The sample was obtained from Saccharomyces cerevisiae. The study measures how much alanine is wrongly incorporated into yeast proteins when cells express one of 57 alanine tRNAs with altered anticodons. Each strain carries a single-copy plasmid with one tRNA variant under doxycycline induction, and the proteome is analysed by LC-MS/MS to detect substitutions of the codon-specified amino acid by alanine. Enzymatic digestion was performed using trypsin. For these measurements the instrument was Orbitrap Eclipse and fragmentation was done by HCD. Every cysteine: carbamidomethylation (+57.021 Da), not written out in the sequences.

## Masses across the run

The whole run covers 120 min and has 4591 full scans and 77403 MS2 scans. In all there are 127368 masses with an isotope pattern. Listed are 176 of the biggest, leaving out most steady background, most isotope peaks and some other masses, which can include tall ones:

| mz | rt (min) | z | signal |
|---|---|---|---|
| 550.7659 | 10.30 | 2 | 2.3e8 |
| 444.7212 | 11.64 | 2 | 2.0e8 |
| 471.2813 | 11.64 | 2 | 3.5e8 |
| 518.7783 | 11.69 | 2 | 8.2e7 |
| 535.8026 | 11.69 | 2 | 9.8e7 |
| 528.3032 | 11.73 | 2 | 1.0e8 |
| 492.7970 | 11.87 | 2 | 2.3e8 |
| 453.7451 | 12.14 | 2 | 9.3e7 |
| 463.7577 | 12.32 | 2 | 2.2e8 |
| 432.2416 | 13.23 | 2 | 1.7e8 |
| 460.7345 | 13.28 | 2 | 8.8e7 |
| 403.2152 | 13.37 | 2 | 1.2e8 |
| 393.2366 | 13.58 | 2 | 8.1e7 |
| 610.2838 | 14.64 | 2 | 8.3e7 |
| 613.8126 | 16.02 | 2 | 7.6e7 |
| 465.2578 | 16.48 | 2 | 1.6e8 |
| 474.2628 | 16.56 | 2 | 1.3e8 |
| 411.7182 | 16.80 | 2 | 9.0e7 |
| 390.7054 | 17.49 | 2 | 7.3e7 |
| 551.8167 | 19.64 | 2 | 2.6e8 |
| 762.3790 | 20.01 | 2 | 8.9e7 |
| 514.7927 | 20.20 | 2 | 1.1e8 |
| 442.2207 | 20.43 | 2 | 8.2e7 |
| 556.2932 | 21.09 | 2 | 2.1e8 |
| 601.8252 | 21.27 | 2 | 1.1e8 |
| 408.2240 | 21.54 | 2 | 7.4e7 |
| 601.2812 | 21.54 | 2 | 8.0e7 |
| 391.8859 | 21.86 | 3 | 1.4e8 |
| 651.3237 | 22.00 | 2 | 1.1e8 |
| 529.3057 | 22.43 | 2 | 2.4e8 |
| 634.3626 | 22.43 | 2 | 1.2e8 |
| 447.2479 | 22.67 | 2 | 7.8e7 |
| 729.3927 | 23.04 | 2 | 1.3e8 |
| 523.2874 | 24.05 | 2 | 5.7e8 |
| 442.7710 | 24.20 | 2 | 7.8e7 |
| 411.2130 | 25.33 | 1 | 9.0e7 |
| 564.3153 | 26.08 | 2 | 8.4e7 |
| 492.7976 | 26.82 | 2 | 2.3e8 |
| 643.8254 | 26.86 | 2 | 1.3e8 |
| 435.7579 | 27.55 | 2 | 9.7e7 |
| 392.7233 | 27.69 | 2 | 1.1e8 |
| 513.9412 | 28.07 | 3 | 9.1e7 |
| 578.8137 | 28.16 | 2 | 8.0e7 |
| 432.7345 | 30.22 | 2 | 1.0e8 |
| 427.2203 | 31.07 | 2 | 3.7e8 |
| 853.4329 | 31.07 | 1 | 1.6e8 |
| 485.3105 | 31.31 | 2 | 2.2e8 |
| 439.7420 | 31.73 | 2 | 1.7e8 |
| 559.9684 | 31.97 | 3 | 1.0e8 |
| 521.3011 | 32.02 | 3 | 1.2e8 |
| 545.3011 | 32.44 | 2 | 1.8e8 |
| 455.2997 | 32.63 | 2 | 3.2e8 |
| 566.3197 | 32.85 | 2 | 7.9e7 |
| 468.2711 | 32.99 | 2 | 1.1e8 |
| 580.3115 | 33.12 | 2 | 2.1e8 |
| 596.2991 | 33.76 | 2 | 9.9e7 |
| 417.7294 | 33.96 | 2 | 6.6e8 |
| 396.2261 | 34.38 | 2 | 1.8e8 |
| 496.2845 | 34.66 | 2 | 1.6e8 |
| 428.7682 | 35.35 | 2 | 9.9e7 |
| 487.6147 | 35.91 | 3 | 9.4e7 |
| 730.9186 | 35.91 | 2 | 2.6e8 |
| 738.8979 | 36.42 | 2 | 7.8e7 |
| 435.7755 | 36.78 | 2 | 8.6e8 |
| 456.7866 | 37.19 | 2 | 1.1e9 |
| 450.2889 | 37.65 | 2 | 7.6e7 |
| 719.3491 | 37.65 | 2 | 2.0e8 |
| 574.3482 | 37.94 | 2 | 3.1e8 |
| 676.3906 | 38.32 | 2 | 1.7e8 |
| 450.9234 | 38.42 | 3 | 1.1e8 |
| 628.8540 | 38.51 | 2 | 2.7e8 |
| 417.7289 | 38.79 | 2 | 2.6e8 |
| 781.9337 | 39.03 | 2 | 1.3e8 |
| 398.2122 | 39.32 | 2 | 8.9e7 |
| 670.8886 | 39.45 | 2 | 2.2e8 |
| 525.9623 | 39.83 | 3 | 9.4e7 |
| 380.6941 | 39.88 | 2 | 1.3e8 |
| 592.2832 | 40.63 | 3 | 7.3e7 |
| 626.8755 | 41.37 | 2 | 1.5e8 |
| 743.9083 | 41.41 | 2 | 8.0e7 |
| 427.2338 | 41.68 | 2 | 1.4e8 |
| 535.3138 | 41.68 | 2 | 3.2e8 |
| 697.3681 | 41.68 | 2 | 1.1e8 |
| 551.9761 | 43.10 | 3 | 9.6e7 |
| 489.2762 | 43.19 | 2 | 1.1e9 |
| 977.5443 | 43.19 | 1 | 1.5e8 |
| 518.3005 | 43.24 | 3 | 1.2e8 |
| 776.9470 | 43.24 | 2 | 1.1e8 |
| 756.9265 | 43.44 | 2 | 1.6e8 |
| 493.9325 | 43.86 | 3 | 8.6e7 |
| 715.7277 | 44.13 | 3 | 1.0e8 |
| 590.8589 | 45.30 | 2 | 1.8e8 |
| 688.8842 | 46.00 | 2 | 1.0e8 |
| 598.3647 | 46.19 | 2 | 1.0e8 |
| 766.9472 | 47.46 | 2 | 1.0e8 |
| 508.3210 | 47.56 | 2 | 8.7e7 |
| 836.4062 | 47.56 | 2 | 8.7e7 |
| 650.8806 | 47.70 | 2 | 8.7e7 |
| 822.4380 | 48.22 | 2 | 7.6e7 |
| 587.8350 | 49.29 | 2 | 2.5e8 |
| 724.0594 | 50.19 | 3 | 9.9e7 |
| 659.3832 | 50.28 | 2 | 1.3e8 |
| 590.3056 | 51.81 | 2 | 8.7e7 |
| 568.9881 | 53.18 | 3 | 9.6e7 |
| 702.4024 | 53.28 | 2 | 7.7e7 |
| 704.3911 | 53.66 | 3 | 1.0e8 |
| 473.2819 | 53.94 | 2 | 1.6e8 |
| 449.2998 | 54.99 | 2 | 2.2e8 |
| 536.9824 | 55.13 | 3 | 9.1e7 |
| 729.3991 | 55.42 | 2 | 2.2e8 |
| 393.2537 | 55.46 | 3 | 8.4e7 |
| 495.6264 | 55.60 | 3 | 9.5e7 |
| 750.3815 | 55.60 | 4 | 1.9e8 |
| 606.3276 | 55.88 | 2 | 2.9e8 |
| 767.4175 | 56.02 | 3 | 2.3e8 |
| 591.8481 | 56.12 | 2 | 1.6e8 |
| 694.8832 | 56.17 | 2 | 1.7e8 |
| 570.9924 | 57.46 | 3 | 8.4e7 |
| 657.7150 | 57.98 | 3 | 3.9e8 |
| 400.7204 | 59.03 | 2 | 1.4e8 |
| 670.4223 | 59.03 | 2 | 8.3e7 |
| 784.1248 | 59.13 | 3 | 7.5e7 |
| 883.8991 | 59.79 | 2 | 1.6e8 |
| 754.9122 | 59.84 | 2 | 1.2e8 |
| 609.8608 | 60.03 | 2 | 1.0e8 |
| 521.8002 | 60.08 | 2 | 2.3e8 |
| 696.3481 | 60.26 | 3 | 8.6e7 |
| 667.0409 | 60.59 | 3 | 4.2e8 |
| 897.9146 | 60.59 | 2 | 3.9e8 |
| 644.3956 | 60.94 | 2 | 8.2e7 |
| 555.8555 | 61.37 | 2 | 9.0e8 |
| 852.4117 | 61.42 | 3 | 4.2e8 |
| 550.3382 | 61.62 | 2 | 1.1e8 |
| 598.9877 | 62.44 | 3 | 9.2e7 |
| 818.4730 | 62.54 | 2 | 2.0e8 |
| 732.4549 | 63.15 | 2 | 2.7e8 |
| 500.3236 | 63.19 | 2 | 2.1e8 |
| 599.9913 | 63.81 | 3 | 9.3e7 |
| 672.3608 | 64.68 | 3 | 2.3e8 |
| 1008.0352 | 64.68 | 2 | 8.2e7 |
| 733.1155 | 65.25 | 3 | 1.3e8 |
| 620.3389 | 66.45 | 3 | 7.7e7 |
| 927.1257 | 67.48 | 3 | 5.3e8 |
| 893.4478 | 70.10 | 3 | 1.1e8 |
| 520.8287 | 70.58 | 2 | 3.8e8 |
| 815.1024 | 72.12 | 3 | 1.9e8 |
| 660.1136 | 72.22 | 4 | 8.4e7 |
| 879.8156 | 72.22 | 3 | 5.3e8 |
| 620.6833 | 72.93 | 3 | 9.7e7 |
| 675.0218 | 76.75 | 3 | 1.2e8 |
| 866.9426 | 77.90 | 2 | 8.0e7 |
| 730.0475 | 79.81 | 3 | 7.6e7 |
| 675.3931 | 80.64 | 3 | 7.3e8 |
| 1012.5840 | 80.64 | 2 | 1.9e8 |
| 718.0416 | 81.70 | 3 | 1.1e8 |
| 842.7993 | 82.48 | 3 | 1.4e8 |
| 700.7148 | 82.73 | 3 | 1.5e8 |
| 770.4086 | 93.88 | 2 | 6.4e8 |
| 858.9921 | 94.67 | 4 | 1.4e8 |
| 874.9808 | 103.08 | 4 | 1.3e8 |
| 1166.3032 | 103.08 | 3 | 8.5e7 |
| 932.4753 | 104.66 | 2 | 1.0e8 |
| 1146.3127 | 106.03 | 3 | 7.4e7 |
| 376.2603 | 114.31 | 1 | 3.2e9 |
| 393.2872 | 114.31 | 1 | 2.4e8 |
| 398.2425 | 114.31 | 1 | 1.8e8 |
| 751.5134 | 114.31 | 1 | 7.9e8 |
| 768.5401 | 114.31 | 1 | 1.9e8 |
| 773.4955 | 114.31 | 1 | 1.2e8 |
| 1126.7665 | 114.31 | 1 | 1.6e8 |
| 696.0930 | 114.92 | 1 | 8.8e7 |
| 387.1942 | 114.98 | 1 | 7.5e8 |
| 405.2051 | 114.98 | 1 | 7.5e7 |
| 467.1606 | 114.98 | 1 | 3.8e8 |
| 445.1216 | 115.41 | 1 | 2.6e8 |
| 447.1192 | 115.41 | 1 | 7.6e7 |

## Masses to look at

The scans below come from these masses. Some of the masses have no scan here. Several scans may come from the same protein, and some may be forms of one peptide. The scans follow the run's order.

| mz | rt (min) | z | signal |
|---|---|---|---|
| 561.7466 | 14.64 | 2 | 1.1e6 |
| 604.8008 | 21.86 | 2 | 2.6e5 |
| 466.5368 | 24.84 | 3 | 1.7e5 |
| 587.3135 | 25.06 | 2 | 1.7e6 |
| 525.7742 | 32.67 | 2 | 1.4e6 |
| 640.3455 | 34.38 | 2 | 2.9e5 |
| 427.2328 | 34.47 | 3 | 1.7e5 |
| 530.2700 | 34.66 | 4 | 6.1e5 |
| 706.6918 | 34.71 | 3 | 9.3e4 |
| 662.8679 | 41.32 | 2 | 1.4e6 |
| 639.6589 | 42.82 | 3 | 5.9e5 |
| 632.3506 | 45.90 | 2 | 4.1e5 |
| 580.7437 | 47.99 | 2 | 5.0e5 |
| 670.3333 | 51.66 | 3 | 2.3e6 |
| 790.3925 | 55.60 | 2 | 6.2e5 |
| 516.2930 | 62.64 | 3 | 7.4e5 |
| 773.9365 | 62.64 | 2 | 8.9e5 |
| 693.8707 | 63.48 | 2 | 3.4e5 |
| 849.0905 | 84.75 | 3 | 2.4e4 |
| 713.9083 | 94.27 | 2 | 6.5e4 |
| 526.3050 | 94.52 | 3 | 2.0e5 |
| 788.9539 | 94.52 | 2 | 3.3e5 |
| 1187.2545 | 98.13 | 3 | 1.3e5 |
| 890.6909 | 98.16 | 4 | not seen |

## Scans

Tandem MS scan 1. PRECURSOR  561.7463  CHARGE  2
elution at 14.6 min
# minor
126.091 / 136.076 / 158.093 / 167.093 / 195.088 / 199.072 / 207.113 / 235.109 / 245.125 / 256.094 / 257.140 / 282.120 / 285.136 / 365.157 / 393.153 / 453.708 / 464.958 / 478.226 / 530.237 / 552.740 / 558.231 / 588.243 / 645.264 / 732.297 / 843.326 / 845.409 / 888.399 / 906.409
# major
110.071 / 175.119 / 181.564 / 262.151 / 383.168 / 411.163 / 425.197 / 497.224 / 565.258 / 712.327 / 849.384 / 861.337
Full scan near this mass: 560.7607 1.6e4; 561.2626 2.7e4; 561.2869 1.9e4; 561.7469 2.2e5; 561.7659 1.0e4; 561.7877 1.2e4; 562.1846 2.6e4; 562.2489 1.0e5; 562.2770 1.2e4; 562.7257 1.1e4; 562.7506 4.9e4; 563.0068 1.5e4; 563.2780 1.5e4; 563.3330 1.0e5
ID: (ac)-SSGHFSTDSR (90%)
Fragment assignments: imm. H (110.07); y1-17 (158.09); internal GH-28 (167.09); y1 (175.12); internal GH (195.09); b2-18 (199.07); internal FS-28 (207.11); internal FS (235.11); y2-17 (245.13); b3-18 (256.09); internal HF-28 (257.14); y2 (262.15); internal SGH (282.12); internal HF (285.14); a4 (383.17); b4-18 (393.15); b4 (411.16); y7^2+ (425.20); y8^2+ (453.71); y4 (478.23); y9^2+ (497.22); a5 (530.24); p-18^2+ (552.74); b5 (558.23); y5 (565.26); b6 (645.26); y6 (712.33); b8-18 (843.33); y7 (849.38); b8 (861.34); y8-18 (888.40); y8 (906.41)

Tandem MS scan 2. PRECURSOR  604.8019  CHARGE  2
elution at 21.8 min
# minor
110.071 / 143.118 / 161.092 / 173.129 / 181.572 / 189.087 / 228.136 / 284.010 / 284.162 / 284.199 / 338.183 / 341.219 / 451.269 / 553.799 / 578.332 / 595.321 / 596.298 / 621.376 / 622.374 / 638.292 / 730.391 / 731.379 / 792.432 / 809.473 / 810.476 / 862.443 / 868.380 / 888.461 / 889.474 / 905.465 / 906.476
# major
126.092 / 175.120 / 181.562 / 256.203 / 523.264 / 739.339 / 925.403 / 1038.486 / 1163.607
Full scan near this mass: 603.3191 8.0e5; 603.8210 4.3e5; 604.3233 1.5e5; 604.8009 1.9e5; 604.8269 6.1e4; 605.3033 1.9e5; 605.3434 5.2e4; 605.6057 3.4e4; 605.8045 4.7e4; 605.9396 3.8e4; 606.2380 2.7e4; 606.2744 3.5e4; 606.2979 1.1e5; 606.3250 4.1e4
ID: K(ac)IGETDYNAR (99%)
Fragment assignments: imm. K(ac)-17 (126.09); a1 (143.12); y1 (175.12); a2 (256.20); b2 (284.20); b3 (341.22); y4 (523.26); y5 (638.29); y6 (739.34); y7 (868.38); y8 (925.40); y9 (1038.49)

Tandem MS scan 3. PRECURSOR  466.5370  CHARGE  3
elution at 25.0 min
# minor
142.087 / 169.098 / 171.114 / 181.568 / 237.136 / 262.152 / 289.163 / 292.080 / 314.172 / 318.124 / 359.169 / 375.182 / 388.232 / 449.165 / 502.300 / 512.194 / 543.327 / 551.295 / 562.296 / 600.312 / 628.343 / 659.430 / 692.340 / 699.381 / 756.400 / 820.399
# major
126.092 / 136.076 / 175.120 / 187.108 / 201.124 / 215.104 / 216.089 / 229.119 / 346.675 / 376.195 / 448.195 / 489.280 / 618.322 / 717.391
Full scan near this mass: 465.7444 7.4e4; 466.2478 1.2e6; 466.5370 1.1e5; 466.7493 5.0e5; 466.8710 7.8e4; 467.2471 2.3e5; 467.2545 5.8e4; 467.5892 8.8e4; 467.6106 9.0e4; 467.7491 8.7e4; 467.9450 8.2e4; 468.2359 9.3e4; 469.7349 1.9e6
ID: HVCDYGDYVNR (90%)
Fragment assignments: imm. Y (136.08); y1 (175.12); b2 (237.14); y2 (289.16); y3 (388.23); b4 (512.19); y4 (551.30)
Looks chimeric with: DVVEINSR/2 at m/z 466.25, with b2 (215.10); y2 (262.15); b3 (314.17); y3 (376.20); y4 (489.28); y5 (618.32); y6 (717.39)

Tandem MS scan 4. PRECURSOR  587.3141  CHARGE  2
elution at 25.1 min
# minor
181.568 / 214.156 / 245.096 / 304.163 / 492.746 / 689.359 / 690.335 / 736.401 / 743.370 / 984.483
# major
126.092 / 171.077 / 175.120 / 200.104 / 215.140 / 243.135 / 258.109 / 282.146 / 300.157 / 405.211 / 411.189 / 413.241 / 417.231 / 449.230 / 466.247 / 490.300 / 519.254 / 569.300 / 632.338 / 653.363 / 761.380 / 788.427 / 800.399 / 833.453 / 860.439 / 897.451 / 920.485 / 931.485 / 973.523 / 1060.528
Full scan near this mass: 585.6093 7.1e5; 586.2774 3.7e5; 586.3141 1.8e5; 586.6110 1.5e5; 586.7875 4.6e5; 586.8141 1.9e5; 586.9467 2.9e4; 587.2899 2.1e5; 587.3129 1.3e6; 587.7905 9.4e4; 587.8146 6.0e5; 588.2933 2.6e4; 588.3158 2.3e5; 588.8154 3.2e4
ID: IEK(ac)ELNTER (99%)
Fragment assignments: imm. K(ac)-17 (126.09); y1 (175.12); a2 (215.14); b2 (243.14); internal EK(ac)-18 (282.15); internal EK(ac) (300.16); y2 (304.16); y3 (405.21); b3 (413.24); y7^2+ (466.25); y4 (519.25); y5 (632.34); y6-18 (743.37); y6 (761.38); y7 (931.49); y8 (1060.53)

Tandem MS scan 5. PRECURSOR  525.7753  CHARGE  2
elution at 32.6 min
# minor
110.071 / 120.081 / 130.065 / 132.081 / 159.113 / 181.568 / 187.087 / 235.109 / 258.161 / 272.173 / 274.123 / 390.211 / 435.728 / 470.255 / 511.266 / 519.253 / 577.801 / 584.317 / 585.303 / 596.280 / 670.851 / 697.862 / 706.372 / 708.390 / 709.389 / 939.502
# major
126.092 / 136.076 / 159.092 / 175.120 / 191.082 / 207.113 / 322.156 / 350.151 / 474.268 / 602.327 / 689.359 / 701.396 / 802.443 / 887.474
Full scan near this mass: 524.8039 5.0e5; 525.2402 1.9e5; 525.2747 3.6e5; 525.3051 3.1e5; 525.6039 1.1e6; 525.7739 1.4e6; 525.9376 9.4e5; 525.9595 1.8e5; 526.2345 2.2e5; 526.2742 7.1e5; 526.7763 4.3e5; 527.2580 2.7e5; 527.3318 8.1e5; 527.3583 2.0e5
ID: YWVQK(ac)ER (99%)
Fragment assignments: imm. K(ac)-17 (126.09); imm. Y (136.08); imm. W (159.09); y1 (175.12); a2 (322.16); b2 (350.15); y6-17^2+ (435.73); y3 (474.27); y4-18 (584.32); y4-17 (585.30); y4 (602.33); y5 (701.40); y6 (887.47)
Looks chimeric with: YASVNTHLGIEQSR/3 at m/z 525.60, with b2 (235.11); y3 (390.21); y4 (519.25); y6 (689.36); y7 (802.44); y8 (939.50)

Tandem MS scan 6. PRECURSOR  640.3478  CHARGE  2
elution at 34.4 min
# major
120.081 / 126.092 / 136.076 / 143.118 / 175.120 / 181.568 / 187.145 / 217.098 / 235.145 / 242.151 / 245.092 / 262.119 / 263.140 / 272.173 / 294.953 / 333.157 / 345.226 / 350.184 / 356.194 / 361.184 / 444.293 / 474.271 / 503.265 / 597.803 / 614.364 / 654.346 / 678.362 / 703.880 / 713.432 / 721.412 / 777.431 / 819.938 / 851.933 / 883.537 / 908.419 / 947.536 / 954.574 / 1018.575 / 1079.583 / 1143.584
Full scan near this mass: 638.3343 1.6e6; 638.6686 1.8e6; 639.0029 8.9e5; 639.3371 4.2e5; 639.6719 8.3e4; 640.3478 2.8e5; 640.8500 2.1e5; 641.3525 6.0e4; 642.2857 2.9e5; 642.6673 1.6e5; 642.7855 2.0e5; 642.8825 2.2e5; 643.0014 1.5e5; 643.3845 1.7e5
ID: FNAK(ac)VSM(ox)VK(ac)R (90%)
Fragment assignments: imm. F (120.08); imm. K(ac)-17 (126.09); imm. K(ac) (143.12); y1 (175.12); internal AK(ac) (242.15); b2-17 (245.09); b2 (262.12); b3 (333.16); y2 (345.23); internal NAK(ac) (356.19); y3 (444.29); y7^2+ (474.27); b4 (503.27); y5-64 (614.36); y5 (678.36); y6-64 (713.43); y6 (777.43); y7-64 (883.54); y7 (947.54); y8-64 (954.57); y8 (1018.58)

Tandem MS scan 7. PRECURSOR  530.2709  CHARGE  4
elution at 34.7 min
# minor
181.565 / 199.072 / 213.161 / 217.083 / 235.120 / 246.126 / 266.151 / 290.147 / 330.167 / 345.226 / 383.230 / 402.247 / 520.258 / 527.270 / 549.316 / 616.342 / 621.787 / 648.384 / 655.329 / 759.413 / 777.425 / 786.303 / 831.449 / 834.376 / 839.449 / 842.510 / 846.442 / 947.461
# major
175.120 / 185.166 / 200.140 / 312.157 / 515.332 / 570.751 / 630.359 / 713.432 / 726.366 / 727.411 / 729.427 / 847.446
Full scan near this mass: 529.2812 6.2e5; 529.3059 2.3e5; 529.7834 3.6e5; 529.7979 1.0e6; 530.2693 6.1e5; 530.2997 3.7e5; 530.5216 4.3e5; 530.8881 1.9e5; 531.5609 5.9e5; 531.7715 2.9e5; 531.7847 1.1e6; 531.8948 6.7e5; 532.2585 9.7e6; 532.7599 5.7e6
ID: NLPHTTLVNECIAQSHQR (90%)
Fragment assignments: y1 (175.12); a2 (200.14); y4 (527.27); y10^2+ (621.79); y5 (655.33); y6 (726.37); b7-18 (759.41); b7 (777.43); y7 (839.45)

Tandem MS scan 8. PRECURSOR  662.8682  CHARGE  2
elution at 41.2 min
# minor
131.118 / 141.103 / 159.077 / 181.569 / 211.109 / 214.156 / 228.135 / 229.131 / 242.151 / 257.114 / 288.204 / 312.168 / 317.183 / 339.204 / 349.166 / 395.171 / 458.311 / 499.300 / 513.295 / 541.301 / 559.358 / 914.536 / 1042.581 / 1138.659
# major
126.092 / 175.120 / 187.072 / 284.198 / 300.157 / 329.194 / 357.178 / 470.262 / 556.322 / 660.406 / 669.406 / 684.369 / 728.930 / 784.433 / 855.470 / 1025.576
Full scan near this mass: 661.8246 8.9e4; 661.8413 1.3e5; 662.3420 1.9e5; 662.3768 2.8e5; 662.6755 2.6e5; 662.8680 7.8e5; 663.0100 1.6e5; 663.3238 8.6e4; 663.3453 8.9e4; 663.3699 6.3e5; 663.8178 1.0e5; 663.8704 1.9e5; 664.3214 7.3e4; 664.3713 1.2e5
ID: GELK(ac)ADIGK(ac)PGR (90%)
Fragment assignments: imm. K(ac)-17 (126.09); a2 (159.08); y1 (175.12); b2 (187.07); internal K(ac)A-28 (214.16); internal GK(ac) (228.14); internal K(ac)A (242.15); internal LK(ac) (284.20); b3 (300.16); y3-17 (312.17); y3 (329.19); internal K(ac)AD (357.18); b4 (470.26); y4 (499.30); y9^2+ (513.30); b5 (541.30); y5 (556.32); y6 (669.41); y7 (784.43); y8 (855.47); y9 (1025.58); y10 (1138.66)

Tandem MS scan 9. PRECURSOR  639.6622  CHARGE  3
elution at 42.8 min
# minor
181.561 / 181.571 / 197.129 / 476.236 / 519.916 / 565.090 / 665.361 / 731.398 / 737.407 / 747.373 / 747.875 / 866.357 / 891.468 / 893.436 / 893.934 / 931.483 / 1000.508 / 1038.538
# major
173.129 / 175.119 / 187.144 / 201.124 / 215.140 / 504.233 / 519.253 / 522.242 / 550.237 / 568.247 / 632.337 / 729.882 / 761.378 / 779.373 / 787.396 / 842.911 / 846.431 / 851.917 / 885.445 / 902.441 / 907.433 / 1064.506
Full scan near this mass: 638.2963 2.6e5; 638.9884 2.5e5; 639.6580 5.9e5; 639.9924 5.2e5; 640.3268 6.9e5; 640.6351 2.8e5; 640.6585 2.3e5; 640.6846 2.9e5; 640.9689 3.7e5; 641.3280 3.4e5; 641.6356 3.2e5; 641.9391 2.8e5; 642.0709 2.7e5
Relative to scan 4, the neutral mass is about 743.35 Da heavier. Shared peaks include that scan's y1, y4, y5, y6 and y7.
ID: LTEDERIEK(ac)ELNTER (99%)
Fragment assignments: y1 (175.12); a2 (187.14); b2-18 (197.13); b2 (215.14); y4 (519.25); y5 (632.34); y10^2+ (665.36); y11^2+ (729.88); b12-18^2+ (747.88); y6 (761.38); y12^2+ (787.40); y13-18^2+ (842.91); y13^2+ (851.92); y14-18^2+ (893.44); y14-17^2+ (893.93); y14^2+ (902.44); y7 (931.48)

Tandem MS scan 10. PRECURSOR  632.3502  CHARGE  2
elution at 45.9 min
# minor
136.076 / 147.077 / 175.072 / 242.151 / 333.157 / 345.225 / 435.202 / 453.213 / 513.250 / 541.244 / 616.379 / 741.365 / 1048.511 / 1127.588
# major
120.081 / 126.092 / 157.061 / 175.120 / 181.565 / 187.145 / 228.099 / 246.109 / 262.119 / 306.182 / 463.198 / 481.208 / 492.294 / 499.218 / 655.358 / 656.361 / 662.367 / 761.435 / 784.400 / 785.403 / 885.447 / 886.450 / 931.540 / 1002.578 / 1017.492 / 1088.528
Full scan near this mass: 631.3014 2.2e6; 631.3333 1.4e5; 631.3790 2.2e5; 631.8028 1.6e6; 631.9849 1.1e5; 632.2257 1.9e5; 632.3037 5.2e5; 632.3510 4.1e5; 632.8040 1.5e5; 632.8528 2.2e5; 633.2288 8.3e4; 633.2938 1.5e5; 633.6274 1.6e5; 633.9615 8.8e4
Compared with scan 6, this peptide measures about 16.00 Da lighter. Recurring here: scan 6's b2, b3, y1 and y2. Shifted by that mass: that scan's y5 to 662.37, y6 to 761.44, y7 to 931.54, y8 to 1002.58.
ID: FNAK(ac)VSMVK(ac)R (90%)
Fragment assignments: imm. F (120.08); imm. K(ac)-17 (126.09); y1 (175.12); b2 (262.12); b3 (333.16); y2 (345.23); y5 (662.37); y6 (761.44); y7 (931.54); y8 (1002.58)

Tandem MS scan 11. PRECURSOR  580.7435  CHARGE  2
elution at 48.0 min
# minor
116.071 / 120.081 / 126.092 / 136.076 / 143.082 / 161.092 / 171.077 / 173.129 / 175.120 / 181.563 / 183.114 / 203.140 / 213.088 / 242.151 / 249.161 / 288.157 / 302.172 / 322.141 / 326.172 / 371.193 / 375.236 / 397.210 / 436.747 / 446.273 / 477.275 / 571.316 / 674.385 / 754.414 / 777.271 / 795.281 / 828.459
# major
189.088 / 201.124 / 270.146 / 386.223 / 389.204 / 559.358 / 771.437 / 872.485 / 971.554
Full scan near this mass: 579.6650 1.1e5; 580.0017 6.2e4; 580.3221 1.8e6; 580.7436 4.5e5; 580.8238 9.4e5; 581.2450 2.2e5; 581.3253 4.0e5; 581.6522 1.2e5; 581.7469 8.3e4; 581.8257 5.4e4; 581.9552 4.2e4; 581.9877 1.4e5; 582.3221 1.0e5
ID: GDDGESYAYLA (60%); alternatively none of these (40%)
Fragment assignments: imm. Y (136.08); y2 (203.14); b8-18 (777.27); b8 (795.28)

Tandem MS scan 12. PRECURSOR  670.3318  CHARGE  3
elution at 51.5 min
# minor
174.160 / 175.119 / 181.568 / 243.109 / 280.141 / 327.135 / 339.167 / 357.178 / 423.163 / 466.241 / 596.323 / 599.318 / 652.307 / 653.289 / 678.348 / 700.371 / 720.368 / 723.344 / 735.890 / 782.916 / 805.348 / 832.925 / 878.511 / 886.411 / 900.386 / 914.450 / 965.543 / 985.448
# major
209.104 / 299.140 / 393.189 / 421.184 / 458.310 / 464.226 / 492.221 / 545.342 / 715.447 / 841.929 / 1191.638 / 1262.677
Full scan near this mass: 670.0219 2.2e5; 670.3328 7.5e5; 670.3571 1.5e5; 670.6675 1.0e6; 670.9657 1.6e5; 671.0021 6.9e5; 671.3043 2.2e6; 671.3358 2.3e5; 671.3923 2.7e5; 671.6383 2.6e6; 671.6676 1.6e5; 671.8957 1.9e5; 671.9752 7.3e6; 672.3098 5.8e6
ID: YYPDAHAPESYK(ac)SGLLR (99%)
Fragment assignments: y1 (175.12); internal AH (209.10); internal AHA (280.14); a2 (299.14); b2 (327.14); internal PDAH (421.18); y4 (458.31); internal PDAHA (492.22); y5 (545.34); y10^2+ (596.32); y12^2+ (700.37); y6 (715.45); y13^2+ (735.89); y15-18^2+ (832.93); y15^2+ (841.93); y7 (878.51); y16-18^2+ (914.45); y8 (965.54); y10 (1191.64); y11 (1262.68)

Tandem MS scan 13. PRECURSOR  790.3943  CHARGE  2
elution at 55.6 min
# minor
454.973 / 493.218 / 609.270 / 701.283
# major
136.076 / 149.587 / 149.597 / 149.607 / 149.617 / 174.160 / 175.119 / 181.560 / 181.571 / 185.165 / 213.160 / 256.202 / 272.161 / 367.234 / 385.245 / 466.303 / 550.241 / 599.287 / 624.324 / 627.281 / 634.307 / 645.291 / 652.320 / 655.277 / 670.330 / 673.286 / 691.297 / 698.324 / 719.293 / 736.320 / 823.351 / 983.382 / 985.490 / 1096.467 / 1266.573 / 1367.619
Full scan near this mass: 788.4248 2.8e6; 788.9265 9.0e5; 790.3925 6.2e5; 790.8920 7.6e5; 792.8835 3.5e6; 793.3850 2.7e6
ID: VLTK(ac)LCSWGTCGR (99%)
Fragment assignments: y1 (175.12); a2 (185.17); b2 (213.16); internal TK(ac) (272.16); internal LTK(ac)-18 (367.23); internal LTK(ac) (385.25); b4-18 (466.30); y4 (493.22); y5 (550.24); y6-17 (719.29); y6 (736.32); y7 (823.35); y8 (983.38); y9 (1096.47); y10 (1266.57); y11 (1367.62)

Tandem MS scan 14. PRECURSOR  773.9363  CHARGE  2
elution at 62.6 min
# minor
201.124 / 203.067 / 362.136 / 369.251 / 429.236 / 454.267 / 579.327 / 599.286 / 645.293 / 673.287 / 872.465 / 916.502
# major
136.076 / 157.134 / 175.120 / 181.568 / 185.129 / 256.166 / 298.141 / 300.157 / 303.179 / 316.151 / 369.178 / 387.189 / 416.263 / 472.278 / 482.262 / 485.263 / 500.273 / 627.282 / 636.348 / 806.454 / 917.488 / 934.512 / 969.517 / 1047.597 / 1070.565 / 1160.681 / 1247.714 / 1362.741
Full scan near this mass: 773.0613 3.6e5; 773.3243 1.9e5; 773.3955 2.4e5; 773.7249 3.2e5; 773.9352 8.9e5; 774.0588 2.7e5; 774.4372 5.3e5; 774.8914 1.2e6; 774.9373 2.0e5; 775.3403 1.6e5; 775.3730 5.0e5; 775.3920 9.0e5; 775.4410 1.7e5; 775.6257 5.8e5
ID: AIDSLIQK(ac)GYLQR (99%)
Fragment assignments: imm. Y (136.08); a2 (157.13); y1 (175.12); b2 (185.13); internal SL (201.12); internal DS (203.07); internal IDS-18 (298.14); b3 (300.16); y2 (303.18); internal IDS (316.15); b4-18 (369.18); b4 (387.19); y3 (416.26); internal IDSL (429.24); a5 (472.28); b5-18 (482.26); b5 (500.27); y4 (579.33); y5 (636.35); y6 (806.45); y7-17 (917.49); y7 (934.51); y8 (1047.60); y9 (1160.68); y10 (1247.71); y11 (1362.74)

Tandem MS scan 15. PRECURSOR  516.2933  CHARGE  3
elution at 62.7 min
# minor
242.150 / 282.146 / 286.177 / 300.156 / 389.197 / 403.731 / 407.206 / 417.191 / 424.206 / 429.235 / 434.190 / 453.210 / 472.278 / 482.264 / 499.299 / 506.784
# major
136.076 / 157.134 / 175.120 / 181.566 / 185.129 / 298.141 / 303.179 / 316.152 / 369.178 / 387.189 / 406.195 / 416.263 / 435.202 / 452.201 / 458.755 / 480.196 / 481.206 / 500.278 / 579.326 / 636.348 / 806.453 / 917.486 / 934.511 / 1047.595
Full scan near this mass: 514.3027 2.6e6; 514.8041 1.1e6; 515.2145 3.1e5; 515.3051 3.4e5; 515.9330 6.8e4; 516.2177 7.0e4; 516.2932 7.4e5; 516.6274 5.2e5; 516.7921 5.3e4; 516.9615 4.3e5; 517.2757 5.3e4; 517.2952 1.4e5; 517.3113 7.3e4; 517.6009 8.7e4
The same neutral mass as scan 14, in a different charge state and at about the same time. Shared peaks include that scan's y1, y2, y3, y4, y5, y6, y7 and y8.
ID: AIDSLIQK(ac)GYLQR (99%)
Fragment assignments: imm. Y (136.08); a2 (157.13); y1 (175.12); b2 (185.13); internal IQ (242.15); b3-18 (282.15); internal IDS-18 (298.14); b3 (300.16); y2 (303.18); internal IDS (316.15); b4-18 (369.18); b4 (387.19); y6^2+ (403.73); y3 (416.26); internal IDSL (429.24); a5 (472.28); b5-18 (482.26); b5 (500.28); y4 (579.33); y5 (636.35); y6 (806.45); y7-17 (917.49); y7 (934.51); y8 (1047.60)

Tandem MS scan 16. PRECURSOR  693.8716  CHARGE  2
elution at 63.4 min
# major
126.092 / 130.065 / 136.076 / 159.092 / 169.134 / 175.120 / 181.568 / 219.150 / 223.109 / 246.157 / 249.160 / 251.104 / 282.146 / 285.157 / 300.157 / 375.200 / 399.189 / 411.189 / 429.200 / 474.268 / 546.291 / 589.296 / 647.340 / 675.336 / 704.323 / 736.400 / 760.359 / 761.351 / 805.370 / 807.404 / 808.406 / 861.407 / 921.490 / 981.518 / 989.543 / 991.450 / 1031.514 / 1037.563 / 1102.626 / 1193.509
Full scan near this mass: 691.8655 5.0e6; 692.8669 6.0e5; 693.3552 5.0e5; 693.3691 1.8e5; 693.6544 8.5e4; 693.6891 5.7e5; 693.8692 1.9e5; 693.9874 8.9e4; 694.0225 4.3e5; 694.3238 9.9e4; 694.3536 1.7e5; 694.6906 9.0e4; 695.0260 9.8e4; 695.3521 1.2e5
ID: SYVTSLVEK(ac)YR (45%); alternatively none of these (55%)
Fragment assignments: imm. K(ac)-17 (126.09); imm. Y (136.08); y1 (175.12); a2 (223.11); b2 (251.10); y5 (736.40); y8 (1037.56)

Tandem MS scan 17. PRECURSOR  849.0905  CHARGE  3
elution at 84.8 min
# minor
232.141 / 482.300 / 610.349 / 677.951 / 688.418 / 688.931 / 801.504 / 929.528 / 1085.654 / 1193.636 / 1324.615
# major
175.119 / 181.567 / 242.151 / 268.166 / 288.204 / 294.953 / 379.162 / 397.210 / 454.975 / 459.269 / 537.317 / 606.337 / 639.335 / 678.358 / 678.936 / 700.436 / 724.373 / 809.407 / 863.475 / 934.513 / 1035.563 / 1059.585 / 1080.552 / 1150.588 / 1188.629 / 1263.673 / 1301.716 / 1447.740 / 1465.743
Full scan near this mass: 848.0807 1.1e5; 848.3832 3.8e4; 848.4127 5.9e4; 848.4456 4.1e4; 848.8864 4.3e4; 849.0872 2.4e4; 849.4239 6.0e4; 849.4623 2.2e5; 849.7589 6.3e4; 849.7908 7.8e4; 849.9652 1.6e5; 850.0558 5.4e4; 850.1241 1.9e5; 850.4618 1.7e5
ID: unidentified

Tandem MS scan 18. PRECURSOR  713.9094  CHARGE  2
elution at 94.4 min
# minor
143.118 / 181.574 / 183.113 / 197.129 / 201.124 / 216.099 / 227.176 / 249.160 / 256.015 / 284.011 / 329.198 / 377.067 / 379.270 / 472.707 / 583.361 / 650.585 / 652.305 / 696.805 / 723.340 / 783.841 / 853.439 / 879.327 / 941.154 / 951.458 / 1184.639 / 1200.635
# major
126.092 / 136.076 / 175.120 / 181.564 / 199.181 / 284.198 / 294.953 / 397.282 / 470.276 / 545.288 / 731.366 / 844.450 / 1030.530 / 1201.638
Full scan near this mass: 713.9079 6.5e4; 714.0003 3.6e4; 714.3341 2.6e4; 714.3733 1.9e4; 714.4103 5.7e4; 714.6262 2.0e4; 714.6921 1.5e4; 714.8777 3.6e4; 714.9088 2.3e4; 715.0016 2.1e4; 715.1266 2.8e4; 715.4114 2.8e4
ID: ILK(ac)WLWPLCR (99%)
Fragment assignments: imm. K(ac)-17 (126.09); imm. K(ac) (143.12); y1 (175.12); a2 (199.18); b2 (227.18); b3-18 (379.27); b3 (397.28); internal LK(ac)W (470.28); y4 (545.29); b4 (583.36); y5 (731.37); y6 (844.45); y7 (1030.53); y8 (1200.64)

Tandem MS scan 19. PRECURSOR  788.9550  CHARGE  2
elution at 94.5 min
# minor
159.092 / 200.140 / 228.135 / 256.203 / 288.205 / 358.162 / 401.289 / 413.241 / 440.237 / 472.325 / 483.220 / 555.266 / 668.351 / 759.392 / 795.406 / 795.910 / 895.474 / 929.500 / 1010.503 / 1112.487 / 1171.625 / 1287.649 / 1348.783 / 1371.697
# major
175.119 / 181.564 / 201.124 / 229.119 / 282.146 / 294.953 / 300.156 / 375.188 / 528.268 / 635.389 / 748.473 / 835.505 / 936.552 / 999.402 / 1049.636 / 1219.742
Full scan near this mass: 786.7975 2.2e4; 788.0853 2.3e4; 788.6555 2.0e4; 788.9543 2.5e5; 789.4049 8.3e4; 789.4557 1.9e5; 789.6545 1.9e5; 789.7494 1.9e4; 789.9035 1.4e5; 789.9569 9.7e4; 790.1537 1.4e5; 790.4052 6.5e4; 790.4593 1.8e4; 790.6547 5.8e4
ID: DIEK(ac)ITSLYALIR (99%)
Fragment assignments: y1 (175.12); a2 (201.12); b2 (229.12); internal EK(ac)-18 (282.15); y2 (288.21); internal EK(ac) (300.16); b3 (358.16); y3 (401.29); internal IEK(ac) (413.24); y4 (472.33); b4 (528.27); y5 (635.39); y6 (748.47); y7 (835.51); y8 (936.55); y9 (1049.64); y10 (1219.74); y11 (1348.78)

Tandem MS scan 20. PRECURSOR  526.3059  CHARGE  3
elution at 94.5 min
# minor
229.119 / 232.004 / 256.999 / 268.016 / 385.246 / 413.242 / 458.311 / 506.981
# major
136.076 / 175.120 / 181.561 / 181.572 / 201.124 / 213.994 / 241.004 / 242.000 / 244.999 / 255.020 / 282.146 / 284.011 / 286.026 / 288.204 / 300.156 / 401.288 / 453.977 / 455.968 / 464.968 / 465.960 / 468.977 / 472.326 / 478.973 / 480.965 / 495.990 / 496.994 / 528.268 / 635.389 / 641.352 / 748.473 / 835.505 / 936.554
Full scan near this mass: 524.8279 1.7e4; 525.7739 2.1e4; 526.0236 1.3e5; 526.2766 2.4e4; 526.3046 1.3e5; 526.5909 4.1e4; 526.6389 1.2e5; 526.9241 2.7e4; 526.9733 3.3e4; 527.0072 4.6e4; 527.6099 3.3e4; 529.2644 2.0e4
The same neutral mass as scan 19, in a different charge state and at about the same time. Shared peaks include that scan's y1, y2, y3, y4, y5, y6, y7 and y8.
ID: DIEK(ac)ITSLYALIR (99%)
Fragment assignments: imm. Y (136.08); y1 (175.12); a2 (201.12); b2 (229.12); internal EK(ac)-18 (282.15); y2 (288.20); internal EK(ac) (300.16); internal K(ac)IT (385.25); y3 (401.29); internal IEK(ac) (413.24); y4 (472.33); b4 (528.27); y5 (635.39); b5 (641.35); y6 (748.47); y7 (835.51); y8 (936.55)

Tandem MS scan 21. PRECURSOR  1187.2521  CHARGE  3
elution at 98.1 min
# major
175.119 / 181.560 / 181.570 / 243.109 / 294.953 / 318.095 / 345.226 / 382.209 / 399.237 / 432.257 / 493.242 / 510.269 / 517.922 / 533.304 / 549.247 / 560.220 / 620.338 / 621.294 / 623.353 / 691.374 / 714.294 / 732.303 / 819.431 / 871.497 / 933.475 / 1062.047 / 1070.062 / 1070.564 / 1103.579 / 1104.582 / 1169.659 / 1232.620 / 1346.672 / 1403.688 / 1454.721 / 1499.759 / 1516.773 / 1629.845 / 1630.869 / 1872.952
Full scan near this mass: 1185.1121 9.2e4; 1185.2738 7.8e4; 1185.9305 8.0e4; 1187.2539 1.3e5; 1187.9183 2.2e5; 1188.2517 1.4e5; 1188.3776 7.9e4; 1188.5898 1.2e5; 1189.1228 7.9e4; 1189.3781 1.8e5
ID: SDDLEATWNFIEPGINQILGNEK(ac)NQASTSK(ac)R (90%)
Fragment assignments: y1 (175.12); internal NQ (243.11); b3 (318.10); y2 (345.23); internal PGIN (382.21); y3 (432.26); internal PGINQ (510.27); y4 (533.30); internal TWNF (549.25); b5 (560.22); y5 (620.34); internal PGINQI (623.35); y6 (691.37); b7-18 (714.29); b7 (732.30); y7 (819.43); y8 (933.48); y19^2+ (1070.06); y19^2+ 13C (1070.56); y9 (1103.58); y9 13C (1104.58); y10 (1232.62); y11 (1346.67); y12 (1403.69); y13-17 (1499.76); y13 (1516.77); y14 (1629.85)

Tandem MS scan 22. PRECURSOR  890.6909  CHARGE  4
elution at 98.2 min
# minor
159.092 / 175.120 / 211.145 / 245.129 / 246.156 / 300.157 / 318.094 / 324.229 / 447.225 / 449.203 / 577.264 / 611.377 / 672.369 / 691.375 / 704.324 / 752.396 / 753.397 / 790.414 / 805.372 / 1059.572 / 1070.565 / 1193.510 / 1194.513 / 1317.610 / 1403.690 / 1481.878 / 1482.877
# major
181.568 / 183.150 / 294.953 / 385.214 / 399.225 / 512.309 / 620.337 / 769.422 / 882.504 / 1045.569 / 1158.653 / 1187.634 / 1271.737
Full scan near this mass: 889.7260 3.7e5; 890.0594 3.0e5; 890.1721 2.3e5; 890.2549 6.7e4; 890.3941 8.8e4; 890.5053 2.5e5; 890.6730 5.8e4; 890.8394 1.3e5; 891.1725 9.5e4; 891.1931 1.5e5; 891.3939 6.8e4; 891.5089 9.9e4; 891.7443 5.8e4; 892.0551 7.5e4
ID: SDDLEATWNFIEPGINQILGNEK(ac)NQASTSK(ac)R (35%); alternatively none of these (65%)
Fragment assignments: imm. W (159.09); y1 (175.12); b3 (318.09); y5 (620.34); y6 (691.38); y12 (1403.69)

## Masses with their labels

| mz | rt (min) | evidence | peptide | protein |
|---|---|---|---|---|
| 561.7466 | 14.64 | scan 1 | (ac)-SSGHFSTDSR | CDC53 |
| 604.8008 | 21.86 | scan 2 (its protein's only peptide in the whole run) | K(ac)IGETDYNAR | KIP2 (rests on one peptide) |
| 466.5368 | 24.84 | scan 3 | HVCDYGDYVNR | TRM13 |
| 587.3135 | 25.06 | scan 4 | IEK(ac)ELNTER | CDC53 |
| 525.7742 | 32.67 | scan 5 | YWVQK(ac)ER | CDC53 |
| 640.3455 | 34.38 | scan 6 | FNAK(ac)VSM(ox)VK(ac)R | CDC53 |
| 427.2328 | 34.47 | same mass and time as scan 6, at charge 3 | FNAK(ac)VSM(ox)VK(ac)R | CDC53 |
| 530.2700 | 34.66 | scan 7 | NLPHTTLVNECIAQSHQR | CDC53 |
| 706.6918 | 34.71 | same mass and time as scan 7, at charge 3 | NLPHTTLVNECIAQSHQR | CDC53 |
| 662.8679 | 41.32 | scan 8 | GELK(ac)ADIGK(ac)PGR | CDC53 |
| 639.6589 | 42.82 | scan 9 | LTEDERIEK(ac)ELNTER | CDC53 |
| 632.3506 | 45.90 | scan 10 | FNAK(ac)VSMVK(ac)R | CDC53 |
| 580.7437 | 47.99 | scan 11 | GDDGESYAYLA (uncertain) | CDC53, if the peptide is right |
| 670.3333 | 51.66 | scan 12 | YYPDAHAPESYK(ac)SGLLR | TED1 |
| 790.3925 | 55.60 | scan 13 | VLTK(ac)LCSWGTCGR | TRM13 |
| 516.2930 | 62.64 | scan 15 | AIDSLIQK(ac)GYLQR | CDC53 |
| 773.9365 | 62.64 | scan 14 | AIDSLIQK(ac)GYLQR | CDC53 |
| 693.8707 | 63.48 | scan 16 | SYVTSLVEK(ac)YR (only a guess) | TRM13, if the peptide is right |
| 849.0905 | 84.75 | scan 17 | unassigned | - |
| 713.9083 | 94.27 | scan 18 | ILK(ac)WLWPLCR | CDC53 |
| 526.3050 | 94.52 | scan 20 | DIEK(ac)ITSLYALIR | CDC53 |
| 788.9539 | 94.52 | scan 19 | DIEK(ac)ITSLYALIR | CDC53 |
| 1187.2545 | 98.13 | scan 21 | SDDLEATWNFIEPGINQILGNEK(ac)NQASTSK(ac)R | CDC53 |
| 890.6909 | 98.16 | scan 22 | SDDLEATWNFIEPGINQILGNEK(ac)NQASTSK(ac)R (only a guess) | CDC53, if the peptide is right |

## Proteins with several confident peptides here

- Scans 1, 4, 5, 6, 7, 8, 9, 10, 14, 15, 18, 19, 20 and 21: 11 peptides of Cell division control protein 53 (CDC53, Q12018). These scans cover residues 8-38, 65-74, 137-143, 307-319, 598-619, 733-747 and 764-804 of its 815 residues. Scans 11 and 22 may belong here too.
- Scans 3 and 13: 2 peptides of tRNA:m(4)X modification enzyme TRM13 (TRM13, Q12383). These scans cover residues 350-360 and 385-397 of its 476 residues. Scan 16 may belong here too.